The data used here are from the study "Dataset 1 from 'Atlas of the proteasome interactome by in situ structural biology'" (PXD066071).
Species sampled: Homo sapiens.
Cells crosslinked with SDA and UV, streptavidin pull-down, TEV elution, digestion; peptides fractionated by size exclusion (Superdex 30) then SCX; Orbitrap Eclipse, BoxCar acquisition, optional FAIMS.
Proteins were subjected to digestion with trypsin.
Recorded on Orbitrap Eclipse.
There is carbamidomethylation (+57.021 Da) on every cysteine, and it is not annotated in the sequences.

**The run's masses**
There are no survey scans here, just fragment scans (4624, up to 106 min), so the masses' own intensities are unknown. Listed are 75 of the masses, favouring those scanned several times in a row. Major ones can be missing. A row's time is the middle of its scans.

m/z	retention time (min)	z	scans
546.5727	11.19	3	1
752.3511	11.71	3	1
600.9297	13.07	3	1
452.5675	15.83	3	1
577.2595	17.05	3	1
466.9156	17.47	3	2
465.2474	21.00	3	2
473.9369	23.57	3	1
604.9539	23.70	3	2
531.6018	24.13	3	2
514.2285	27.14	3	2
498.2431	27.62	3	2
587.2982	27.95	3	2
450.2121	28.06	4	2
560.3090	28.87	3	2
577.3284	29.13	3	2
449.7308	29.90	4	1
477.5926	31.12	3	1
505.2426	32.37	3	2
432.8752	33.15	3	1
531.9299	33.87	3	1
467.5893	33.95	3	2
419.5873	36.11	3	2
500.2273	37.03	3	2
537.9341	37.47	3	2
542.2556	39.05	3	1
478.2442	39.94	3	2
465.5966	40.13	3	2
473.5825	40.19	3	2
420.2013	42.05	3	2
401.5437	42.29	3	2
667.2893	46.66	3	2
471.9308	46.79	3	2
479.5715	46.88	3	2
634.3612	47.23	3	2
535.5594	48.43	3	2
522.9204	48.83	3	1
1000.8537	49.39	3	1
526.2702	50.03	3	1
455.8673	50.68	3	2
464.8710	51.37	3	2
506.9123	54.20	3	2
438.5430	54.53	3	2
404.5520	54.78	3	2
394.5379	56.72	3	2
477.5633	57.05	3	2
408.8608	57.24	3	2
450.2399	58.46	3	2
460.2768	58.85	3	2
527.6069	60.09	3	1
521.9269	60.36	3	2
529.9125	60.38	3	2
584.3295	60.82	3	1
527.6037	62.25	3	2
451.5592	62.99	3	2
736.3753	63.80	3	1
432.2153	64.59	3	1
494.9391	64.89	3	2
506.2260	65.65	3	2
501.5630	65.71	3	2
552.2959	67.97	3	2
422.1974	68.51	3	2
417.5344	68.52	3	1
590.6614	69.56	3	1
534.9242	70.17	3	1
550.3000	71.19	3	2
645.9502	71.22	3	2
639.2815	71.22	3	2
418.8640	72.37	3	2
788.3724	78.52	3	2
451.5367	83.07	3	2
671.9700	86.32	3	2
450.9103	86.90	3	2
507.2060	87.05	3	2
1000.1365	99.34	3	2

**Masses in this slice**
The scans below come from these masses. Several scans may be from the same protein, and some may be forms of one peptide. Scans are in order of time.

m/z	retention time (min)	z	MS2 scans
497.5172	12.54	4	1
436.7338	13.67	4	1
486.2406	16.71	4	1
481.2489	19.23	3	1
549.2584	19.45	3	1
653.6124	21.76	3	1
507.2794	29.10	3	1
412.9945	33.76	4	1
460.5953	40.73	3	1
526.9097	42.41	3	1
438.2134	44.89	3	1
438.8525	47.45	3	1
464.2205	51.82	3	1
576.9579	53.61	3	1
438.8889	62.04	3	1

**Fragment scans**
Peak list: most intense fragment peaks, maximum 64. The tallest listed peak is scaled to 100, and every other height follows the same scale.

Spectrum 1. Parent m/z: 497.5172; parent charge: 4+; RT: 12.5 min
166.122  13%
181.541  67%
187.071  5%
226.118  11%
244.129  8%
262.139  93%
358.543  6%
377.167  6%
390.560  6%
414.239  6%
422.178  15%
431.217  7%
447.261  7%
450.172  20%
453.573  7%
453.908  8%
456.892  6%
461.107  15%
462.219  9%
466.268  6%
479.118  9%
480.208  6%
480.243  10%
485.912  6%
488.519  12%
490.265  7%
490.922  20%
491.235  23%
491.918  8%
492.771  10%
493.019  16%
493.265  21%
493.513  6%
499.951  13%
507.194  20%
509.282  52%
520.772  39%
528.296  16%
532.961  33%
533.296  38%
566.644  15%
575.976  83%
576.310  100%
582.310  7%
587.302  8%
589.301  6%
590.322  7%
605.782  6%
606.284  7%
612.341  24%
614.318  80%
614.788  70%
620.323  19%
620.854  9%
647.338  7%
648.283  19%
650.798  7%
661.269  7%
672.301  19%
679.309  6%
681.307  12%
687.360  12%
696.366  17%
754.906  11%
Rank 1: SRGPPRPRPAPAVGEAEDK [95%]
Peak identities: {"576.310": "b17^3+ isotope", "262.139": "y2", "575.976": "b17^3+", "614.318": "b18^3+", "509.282": "b15^3+", "533.296": "b16^3+ isotope", "532.961": "b16^3+", "612.341": "b12-17^2+", "493.265": "p-17^4+", "620.323": "y12^2+", "648.283": "y6", "528.296": "b10-17^2+", "754.906": "b15-17^2+", "462.219": "y4", "620.854": "b12^2+", "244.129": "y2-18", "447.261": "b13^3+", "414.239": "b12^3+", "493.513": "p-17^4+ isotope", "466.268": "b14^3+", "390.560": "b11^3+", "187.071": "int(GE)"}

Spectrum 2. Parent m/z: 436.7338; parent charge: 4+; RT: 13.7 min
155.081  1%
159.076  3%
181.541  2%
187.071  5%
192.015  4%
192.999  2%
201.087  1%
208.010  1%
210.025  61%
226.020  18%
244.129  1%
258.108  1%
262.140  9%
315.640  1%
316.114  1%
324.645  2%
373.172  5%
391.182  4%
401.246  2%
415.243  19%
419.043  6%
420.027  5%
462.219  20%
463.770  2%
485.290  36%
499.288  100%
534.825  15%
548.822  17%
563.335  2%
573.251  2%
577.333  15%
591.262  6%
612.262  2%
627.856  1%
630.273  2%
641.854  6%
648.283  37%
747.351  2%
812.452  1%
Relative to scan 1, the neutral mass is about 243.13 Da lighter. Recurring here: scan 1's y2, y4 and y6. Moved by the same mass, divided by the ion's charge: scan 1's b12^2+ to 499.288 (b10^2+ here).
Rank 1: GPPRPRPAPAVGEAEDK [99%]
Peak identities: {"499.288": "b10^2+", "648.283": "y6", "462.219": "y4", "415.243": "b8^2+", "548.822": "b11^2+", "577.333": "b12^2+", "262.140": "y2", "641.854": "b13^2+", "591.262": "y5", "187.071": "int(GE)", "373.172": "y3-18", "391.182": "y3", "159.076": "int(GE-28)", "573.251": "y5-18", "630.273": "y6-18", "324.645": "y6^2+", "747.351": "y7", "463.770": "b9^2+", "316.114": "int(AED)", "258.108": "int(GEA)", "812.452": "b8-17", "315.640": "y6-18^2+", "201.087": "int(EA)", "155.081": "b2", "244.129": "y2-18"}

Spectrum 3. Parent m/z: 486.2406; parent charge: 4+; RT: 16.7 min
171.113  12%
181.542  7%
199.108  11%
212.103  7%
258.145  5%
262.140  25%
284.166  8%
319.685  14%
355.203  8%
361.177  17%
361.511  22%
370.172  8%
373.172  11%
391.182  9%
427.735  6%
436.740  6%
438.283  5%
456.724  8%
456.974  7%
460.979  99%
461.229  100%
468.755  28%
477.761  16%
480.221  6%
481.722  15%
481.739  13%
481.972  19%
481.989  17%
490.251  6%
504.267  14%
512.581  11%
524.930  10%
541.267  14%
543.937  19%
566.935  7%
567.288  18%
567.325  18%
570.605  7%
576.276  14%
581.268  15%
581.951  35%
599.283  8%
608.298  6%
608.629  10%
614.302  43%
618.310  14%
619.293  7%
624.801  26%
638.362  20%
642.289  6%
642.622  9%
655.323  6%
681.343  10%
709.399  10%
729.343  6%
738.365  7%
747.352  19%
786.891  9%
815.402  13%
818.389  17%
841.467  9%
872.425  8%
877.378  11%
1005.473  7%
Rank 1: TPNGPNIDKKEEDLEDK [99%]
Peak identities: {"461.229": "y16^4+ isotope", "460.979": "y16^4+", "614.302": "y16^3+", "581.951": "y15^3+", "624.801": "y10^2+", "262.140": "y2", "543.937": "y14^3+", "567.288": "y9^2+", "481.989": "p-17^4+", "581.268": "b6", "504.267": "y4", "481.739": "p-18^4+", "815.402": "y14^2+", "171.113": "a2", "373.172": "y3-18", "199.108": "b2", "877.378": "y7", "681.343": "y11^2+", "524.930": "y13^3+", "786.891": "y13^2+", "391.182": "y3", "872.425": "y15^2+", "599.283": "b16^3+", "370.172": "b4", "738.365": "y12^2+", "1005.473": "y8", "619.293": "y5", "480.221": "int(PNGPN)"}

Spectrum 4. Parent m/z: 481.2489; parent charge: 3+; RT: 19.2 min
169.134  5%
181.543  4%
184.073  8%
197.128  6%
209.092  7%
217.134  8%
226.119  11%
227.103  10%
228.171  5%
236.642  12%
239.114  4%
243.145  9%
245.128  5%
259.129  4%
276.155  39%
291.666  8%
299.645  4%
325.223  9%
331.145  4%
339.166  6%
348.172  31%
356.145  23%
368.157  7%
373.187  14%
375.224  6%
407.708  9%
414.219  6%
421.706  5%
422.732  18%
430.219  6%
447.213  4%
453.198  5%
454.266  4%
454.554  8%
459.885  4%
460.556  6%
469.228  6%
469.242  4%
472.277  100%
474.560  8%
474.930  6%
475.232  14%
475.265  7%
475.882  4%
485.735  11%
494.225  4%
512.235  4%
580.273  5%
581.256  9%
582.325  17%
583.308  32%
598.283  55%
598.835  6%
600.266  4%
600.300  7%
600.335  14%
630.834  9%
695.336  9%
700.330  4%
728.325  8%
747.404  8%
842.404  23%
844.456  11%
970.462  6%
Rank 1: unknown

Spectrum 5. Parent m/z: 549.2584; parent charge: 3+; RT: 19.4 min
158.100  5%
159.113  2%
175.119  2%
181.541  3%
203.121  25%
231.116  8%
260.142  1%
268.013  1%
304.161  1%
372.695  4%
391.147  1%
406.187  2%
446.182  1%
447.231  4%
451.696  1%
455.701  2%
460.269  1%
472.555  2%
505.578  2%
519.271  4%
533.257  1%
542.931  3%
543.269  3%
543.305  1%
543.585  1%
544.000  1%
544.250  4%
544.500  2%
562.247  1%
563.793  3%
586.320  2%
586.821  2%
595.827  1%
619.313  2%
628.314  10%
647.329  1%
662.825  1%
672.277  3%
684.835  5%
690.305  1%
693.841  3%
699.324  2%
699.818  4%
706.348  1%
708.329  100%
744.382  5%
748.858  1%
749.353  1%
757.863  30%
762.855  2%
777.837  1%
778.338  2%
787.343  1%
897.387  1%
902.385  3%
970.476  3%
Rank 1: MVCERPEPQLCAR [99%]
Peak identities: {"708.329": "y11^2+", "757.863": "y12^2+", "203.121": "a2", "628.314": "y10^2+", "231.116": "b2", "744.382": "y6", "372.695": "y6^2+", "699.818": "y11-17^2+", "519.271": "y4", "970.476": "y8", "563.793": "y9^2+", "902.385": "b7", "699.324": "y11-18^2+", "472.555": "y11^3+", "406.187": "y3", "505.578": "y12^3+", "175.119": "y1", "619.313": "y10-18^2+", "543.585": "p-17^3+", "260.142": "y4^2+", "446.182": "int(CER)", "391.147": "b3", "647.329": "y5", "749.353": "y12-17^2+", "451.696": "b7^2+", "748.858": "y12-18^2+"}

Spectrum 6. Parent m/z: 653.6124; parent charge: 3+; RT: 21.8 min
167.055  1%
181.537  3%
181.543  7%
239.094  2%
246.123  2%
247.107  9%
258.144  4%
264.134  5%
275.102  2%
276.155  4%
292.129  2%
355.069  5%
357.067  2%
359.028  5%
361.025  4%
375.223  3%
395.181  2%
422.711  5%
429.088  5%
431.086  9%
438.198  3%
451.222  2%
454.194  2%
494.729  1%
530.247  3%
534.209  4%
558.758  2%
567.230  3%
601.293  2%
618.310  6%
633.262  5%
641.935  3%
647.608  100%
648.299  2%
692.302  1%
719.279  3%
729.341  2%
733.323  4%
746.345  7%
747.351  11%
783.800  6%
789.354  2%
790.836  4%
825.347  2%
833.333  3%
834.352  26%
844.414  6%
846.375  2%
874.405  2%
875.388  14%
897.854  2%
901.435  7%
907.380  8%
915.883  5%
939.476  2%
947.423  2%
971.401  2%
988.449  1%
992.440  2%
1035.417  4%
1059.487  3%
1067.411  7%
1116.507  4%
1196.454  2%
Rank 1: QYSDRLECCENEVEK [99%]
Peak identities: {"647.608": "p-18^3+", "834.352": "y13^2+", "875.388": "b7-17", "747.351": "y6", "907.380": "y7", "746.345": "b6-17", "1067.411": "y8", "783.800": "b12-18^2+", "618.310": "y5", "915.883": "y14^2+", "633.262": "b5-17", "264.134": "a2", "276.155": "y2", "534.209": "y8^2+", "1035.417": "b8-17", "790.836": "y12^2+", "258.144": "y2-18", "733.323": "y11^2+", "375.223": "y3", "833.333": "b13-18^2+", "719.279": "b11-18^2+", "438.198": "b7-17^2+", "897.854": "b14-18^2+", "874.405": "b7-18", "825.347": "y13-18^2+", "275.102": "b2-17", "1196.454": "y9", "292.129": "b2", "454.194": "y7^2+", "729.341": "y6-18"}

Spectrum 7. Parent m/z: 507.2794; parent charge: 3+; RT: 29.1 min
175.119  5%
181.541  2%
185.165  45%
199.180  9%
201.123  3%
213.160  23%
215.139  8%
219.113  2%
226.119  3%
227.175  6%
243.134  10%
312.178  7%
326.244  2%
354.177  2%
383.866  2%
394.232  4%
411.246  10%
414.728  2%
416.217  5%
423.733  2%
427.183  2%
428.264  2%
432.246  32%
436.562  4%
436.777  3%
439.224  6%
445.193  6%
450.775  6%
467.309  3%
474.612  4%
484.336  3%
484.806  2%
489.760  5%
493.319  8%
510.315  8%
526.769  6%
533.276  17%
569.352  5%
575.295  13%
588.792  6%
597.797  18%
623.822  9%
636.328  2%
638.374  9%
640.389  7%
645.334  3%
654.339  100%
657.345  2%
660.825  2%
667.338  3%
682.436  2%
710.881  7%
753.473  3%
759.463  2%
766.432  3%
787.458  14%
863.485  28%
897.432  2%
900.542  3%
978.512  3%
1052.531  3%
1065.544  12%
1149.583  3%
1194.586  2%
Rank 1: VILESDPQQVVHR [99%]
Peak identities: {"654.339": "y11^2+", "185.165": "a2", "432.246": "y7^2+", "863.485": "y7", "213.160": "b2", "597.797": "y10^2+", "533.276": "y9^2+", "1065.544": "y9", "243.134": "int(LE)", "411.246": "y3", "638.374": "y5", "199.180": "int(IL-28)", "215.139": "int(LE-28)", "510.315": "y4", "710.881": "y12^2+", "312.178": "y2", "445.193": "int(LESD)", "588.792": "y10-18^2+", "227.175": "int(IL)", "489.760": "y8^2+", "175.119": "y1", "436.562": "y11^3+", "645.334": "y11-18^2+", "978.512": "y8", "766.432": "y6", "226.119": "int(PQ)", "326.244": "b3", "1194.586": "y10", "354.177": "int(PQQ)", "423.733": "y7-17^2+", "657.345": "b6"}

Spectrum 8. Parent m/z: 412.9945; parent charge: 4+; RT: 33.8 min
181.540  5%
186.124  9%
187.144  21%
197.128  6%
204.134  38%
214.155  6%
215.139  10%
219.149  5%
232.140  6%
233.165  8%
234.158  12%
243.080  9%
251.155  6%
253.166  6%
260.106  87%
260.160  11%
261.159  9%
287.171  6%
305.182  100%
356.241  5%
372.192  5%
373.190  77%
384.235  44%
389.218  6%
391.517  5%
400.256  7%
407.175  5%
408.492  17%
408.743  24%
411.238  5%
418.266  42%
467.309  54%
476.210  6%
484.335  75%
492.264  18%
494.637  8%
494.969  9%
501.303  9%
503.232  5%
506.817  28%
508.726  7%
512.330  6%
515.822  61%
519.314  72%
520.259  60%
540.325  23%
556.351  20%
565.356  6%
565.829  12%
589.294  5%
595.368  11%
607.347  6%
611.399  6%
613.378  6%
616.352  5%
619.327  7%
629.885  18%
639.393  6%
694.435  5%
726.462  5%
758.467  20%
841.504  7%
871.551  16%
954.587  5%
Rank 1: LRGGMQIFVKTLTGK [90%]
Peak identities: {"305.182": "y3", "373.190": "int(MQI)", "519.314": "y5", "520.259": "int(MQIF)", "384.235": "b4", "418.266": "y4", "204.134": "y2", "408.743": "p-18^4+ isotope", "408.492": "p-18^4+", "565.829": "b10^2+", "260.160": "y5^2+", "501.303": "y5-18", "186.124": "y2-18", "400.256": "y4-18", "389.218": "int(QIF)", "253.166": "b2-17", "251.155": "y5-18^2+", "607.347": "b11-18^2+", "287.171": "y3-18", "356.241": "a4", "616.352": "b11^2+", "411.238": "b11^3+"}

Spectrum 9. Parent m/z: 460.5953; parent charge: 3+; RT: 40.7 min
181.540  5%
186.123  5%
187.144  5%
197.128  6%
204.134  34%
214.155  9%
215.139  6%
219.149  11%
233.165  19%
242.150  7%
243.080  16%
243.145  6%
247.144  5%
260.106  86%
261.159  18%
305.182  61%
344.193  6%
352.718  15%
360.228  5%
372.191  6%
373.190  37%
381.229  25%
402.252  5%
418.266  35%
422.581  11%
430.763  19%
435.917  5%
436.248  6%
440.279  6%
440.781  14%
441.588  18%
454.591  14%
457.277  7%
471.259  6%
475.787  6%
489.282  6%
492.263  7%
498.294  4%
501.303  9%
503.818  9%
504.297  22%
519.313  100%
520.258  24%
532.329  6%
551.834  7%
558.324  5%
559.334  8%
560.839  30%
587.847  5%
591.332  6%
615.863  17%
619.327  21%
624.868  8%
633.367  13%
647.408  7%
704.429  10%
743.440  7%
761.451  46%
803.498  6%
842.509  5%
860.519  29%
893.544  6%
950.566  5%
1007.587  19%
Compared with scan 8, this peptide measures about 269.18 Da lighter. Recurring here: that scan's y2, y3, y4 and y5.
Rank 1: GGMQIFVKTLTGK [99%]
Peak identities: {"519.313": "y5", "305.182": "y3", "373.190": "int(MQI)", "418.266": "y4", "204.134": "y2", "520.258": "int(MQIF)", "441.588": "y12^3+", "454.591": "p-18^3+", "633.367": "y11^2+", "422.581": "y11^3+", "503.818": "y9^2+", "501.303": "y5-18", "559.334": "y10-17^2+", "647.408": "y6", "893.544": "y8", "186.123": "y2-18", "360.228": "int(IFV)"}

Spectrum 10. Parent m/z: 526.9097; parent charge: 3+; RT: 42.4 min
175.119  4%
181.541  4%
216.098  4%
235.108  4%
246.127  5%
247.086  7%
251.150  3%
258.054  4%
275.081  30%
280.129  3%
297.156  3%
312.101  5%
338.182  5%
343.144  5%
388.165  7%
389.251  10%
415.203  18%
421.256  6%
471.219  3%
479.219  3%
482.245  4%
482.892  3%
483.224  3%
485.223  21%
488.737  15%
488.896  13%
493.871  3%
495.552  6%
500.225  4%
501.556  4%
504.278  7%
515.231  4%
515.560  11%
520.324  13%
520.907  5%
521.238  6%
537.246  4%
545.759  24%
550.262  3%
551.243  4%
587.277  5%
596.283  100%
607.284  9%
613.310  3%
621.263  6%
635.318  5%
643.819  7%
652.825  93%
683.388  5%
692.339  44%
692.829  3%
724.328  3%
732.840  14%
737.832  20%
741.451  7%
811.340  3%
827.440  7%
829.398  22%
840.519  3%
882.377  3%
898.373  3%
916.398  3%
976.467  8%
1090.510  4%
Rank 1: NCLTNFHGMDLTR [99%]
Peak identities: {"596.283": "y10^2+", "652.825": "y11^2+", "692.339": "y6", "275.081": "b2", "545.759": "y9^2+", "829.398": "y7", "415.203": "y7^2+", "488.737": "y8^2+", "732.840": "y12^2+", "488.896": "y12^3+", "389.251": "y3", "976.467": "y8", "643.819": "y11-18^2+", "247.086": "a2", "504.278": "y4", "388.165": "b3", "521.238": "p-17^3+", "587.277": "y10-18^2+", "635.318": "y5", "520.907": "p-18^3+", "258.054": "b2-17", "216.098": "int(TN)", "175.119": "y1", "537.246": "y9-17^2+", "1090.510": "y9", "500.225": "int(TNFH)", "724.328": "y12-17^2+"}

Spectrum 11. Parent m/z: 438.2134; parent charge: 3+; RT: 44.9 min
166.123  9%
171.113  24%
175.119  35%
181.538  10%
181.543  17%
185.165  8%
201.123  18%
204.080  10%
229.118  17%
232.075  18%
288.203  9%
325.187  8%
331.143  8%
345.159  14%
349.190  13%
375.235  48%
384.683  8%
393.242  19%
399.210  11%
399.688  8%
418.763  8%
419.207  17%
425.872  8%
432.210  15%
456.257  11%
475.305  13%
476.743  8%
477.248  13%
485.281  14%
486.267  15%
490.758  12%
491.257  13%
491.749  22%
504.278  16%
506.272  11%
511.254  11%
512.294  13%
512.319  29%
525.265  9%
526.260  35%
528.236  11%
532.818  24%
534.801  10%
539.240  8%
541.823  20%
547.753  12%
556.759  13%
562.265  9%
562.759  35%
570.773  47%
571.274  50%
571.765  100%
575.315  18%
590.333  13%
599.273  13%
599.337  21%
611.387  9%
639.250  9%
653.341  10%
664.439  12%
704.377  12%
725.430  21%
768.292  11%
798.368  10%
Rank 1: GLCAIAQAESLR with an aluminium ion in place of three protons (+23.958 Da) (unlocalised) [90%]
Peak identities: {"571.765": "y10^2+", "375.235": "y3", "175.119": "y1", "562.759": "y10-18^2+", "171.113": "b2", "491.749": "y9^2+", "419.207": "y11^3+", "432.210": "p-18^3+", "345.159": "int(LCA)", "599.273": "y5", "528.236": "y4", "798.368": "y7", "288.203": "y2", "331.143": "b3", "399.688": "y7^2+"}

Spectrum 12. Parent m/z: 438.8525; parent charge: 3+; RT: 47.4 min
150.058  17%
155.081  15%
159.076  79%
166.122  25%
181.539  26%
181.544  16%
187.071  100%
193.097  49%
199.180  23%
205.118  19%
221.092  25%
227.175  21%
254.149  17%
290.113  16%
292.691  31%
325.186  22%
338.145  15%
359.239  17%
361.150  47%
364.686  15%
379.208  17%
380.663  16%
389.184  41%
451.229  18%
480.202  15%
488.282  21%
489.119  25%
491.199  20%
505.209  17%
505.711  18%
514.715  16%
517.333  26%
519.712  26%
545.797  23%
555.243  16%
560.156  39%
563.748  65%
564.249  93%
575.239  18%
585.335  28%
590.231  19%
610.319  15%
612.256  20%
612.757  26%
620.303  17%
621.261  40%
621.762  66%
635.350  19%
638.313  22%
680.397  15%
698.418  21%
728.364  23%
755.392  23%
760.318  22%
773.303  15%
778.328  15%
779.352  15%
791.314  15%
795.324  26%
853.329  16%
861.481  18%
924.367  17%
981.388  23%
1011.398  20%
Rank 1: ADGYEPPVQESV + an aluminium ion in place of three protons (+23.958 Da) (site open) [40%] or another sequence or form [60%]
Peak identities: {"187.071": "b2", "159.076": "a2", "560.156": "b5", "755.392": "y7", "981.388": "b9", "205.118": "y2", "853.329": "b8"}

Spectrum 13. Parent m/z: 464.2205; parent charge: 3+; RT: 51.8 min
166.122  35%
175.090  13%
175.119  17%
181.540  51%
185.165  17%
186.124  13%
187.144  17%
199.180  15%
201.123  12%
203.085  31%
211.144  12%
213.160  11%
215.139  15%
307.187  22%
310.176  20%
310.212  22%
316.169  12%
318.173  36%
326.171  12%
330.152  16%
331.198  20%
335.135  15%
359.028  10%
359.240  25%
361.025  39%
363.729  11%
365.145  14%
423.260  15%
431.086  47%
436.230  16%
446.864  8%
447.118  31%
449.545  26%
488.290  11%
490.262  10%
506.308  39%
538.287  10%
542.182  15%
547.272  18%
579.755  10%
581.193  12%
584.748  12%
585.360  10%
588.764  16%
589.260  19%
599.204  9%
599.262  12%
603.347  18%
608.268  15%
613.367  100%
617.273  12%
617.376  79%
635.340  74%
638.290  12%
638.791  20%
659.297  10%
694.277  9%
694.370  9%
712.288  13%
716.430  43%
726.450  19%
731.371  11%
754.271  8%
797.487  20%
Rank 1: ITSGPFEPDLYK + an aluminium ion in place of three protons (+23.958 Da) (site open) [40%] or another sequence or form [60%]
Peak identities: {"635.340": "y5", "318.173": "y5^2+", "310.176": "y2", "187.144": "a2", "588.764": "y10^2+", "423.260": "y3", "215.139": "b2", "538.287": "y4", "579.755": "y10-18^2+"}

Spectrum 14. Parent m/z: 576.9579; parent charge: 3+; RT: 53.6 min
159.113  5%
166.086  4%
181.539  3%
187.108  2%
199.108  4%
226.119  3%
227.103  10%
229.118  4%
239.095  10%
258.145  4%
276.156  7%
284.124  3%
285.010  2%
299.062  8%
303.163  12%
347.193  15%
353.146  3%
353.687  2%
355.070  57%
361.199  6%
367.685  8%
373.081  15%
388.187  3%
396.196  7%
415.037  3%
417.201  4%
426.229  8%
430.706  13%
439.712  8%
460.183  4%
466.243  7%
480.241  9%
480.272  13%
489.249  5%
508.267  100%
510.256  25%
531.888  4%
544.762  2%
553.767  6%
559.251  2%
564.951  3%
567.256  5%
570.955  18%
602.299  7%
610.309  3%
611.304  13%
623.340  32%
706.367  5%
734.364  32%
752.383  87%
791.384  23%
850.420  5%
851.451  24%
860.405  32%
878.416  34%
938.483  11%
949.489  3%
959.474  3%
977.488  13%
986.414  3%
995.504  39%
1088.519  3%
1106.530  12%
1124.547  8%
Rank 1: RFGFPEGSVELYAEK [99%]
Peak identities: {"508.267": "b4", "752.383": "y6", "995.504": "y9", "878.416": "b8", "623.340": "y5", "860.405": "b8-18", "734.364": "b6", "510.256": "y4", "851.451": "y7", "791.384": "b7", "570.955": "p-18^3+", "347.193": "y3", "480.272": "a4", "977.488": "b9", "611.304": "y11^2+", "430.706": "b8-18^2+", "1106.530": "b10", "303.163": "b5^2+", "938.483": "y8", "227.103": "int(PE)", "480.241": "b9-18^2+", "439.712": "b8^2+", "426.229": "y7^2+", "1124.547": "y10", "367.685": "b6^2+", "396.196": "b7^2+", "602.299": "y11-18^2+", "276.156": "y2", "361.199": "b3", "553.767": "b10^2+", "706.367": "a6", "489.249": "b9^2+", "850.420": "a8", "159.113": "int(SV-28)", "258.145": "y2-18", "229.118": "int(VE)", "199.108": "int(PE-28)", "610.309": "b11^2+", "1088.519": "b10-18", "284.124": "int(PEG)", "949.489": "a9", "959.474": "b9-18", "544.762": "b10-18^2+", "187.108": "int(SV)"}

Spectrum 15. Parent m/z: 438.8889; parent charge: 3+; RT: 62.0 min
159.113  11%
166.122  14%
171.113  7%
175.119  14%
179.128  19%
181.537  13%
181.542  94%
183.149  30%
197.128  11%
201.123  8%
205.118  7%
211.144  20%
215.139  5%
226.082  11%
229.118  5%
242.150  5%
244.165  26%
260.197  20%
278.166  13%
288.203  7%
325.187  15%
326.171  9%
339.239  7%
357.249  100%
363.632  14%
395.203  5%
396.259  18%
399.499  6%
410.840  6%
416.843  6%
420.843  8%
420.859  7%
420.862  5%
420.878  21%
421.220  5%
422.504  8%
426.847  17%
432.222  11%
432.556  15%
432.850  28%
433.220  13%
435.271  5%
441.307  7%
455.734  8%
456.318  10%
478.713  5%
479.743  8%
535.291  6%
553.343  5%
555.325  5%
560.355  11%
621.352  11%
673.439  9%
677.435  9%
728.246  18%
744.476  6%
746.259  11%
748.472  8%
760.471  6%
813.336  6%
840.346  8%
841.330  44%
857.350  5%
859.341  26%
Rank 1: ENLSYDLVPLK with an aluminium ion in place of three protons (+23.958 Da); the site is not settled [90%]
Peak identities: {"357.249": "y3", "841.330": "b7-18", "859.341": "b7", "260.197": "y2", "179.128": "y3^2+", "728.246": "b6-18", "746.259": "b6", "226.082": "b2-18", "456.318": "y4", "479.743": "y8^2+", "339.239": "y3-18"}

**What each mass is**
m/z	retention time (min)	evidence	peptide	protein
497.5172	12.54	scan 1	SRGPPRPRPAPAVGEAEDK	YBX3
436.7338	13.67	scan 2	GPPRPRPAPAVGEAEDK	YBX3
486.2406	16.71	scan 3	TPNGPNIDKKEEDLEDK	HSPH1
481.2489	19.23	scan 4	no label	-
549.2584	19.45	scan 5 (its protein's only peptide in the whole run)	MVCERPEPQLCAR	USP38 (rests on one peptide)
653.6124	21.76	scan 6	QYSDRLECCENEVEK	NUB1
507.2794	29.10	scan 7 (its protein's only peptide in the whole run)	VILESDPQQVVHR	COPZ1 (rests on one peptide)
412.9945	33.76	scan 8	LRGGMQIFVKTLTGK	UBC (or a close relative)
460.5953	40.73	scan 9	GGMQIFVKTLTGK	UBC (or a close relative)
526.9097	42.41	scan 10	NCLTNFHGMDLTR	RPS3A
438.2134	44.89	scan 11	GLCAIAQAESLR plus an aluminium ion in place of three protons (+23.958 Da), site not determined	RPS3
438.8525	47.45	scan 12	ADGYEPPVQESV, carrying an aluminium ion in place of three protons (+23.958 Da) at an undetermined site (only a guess)	RPS3A, if the peptide is right
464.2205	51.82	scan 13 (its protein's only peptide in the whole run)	ITSGPFEPDLYK and an aluminium ion in place of three protons (+23.958 Da), position not fixed by the fragments (only a guess)	PA2G4, if the peptide is right (rests on one peptide)
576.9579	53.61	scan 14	RFGFPEGSVELYAEK	RPS3
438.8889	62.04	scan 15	ENLSYDLVPLK with an aluminium ion in place of three protons (+23.958 Da) (unlocalised)	HSPH1

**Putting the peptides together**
- Scans 1 and 2: 2 peptides of Y-box-binding protein 3 (YBX3, P16989). These scans cover residues 293-311 of its 372 residues.
- Scans 3 and 15: 2 peptides of Heat shock protein 105 kDa (HSPH1, Q92598). These scans cover residues 85-95 and 815-831 of its 858 residues.
- Scans 8 and 9: 2 peptides of Polyubiquitin-C (UBC, P0CG48). These scans cover residues 73-87 of its 685 residues. Each could also come from a close relative.
- Scans 11 and 14: 2 peptides of Small ribosomal subunit protein uS3 (RPS3, P23396). These scans cover residues 76-90 and 95-106 of its 243 residues.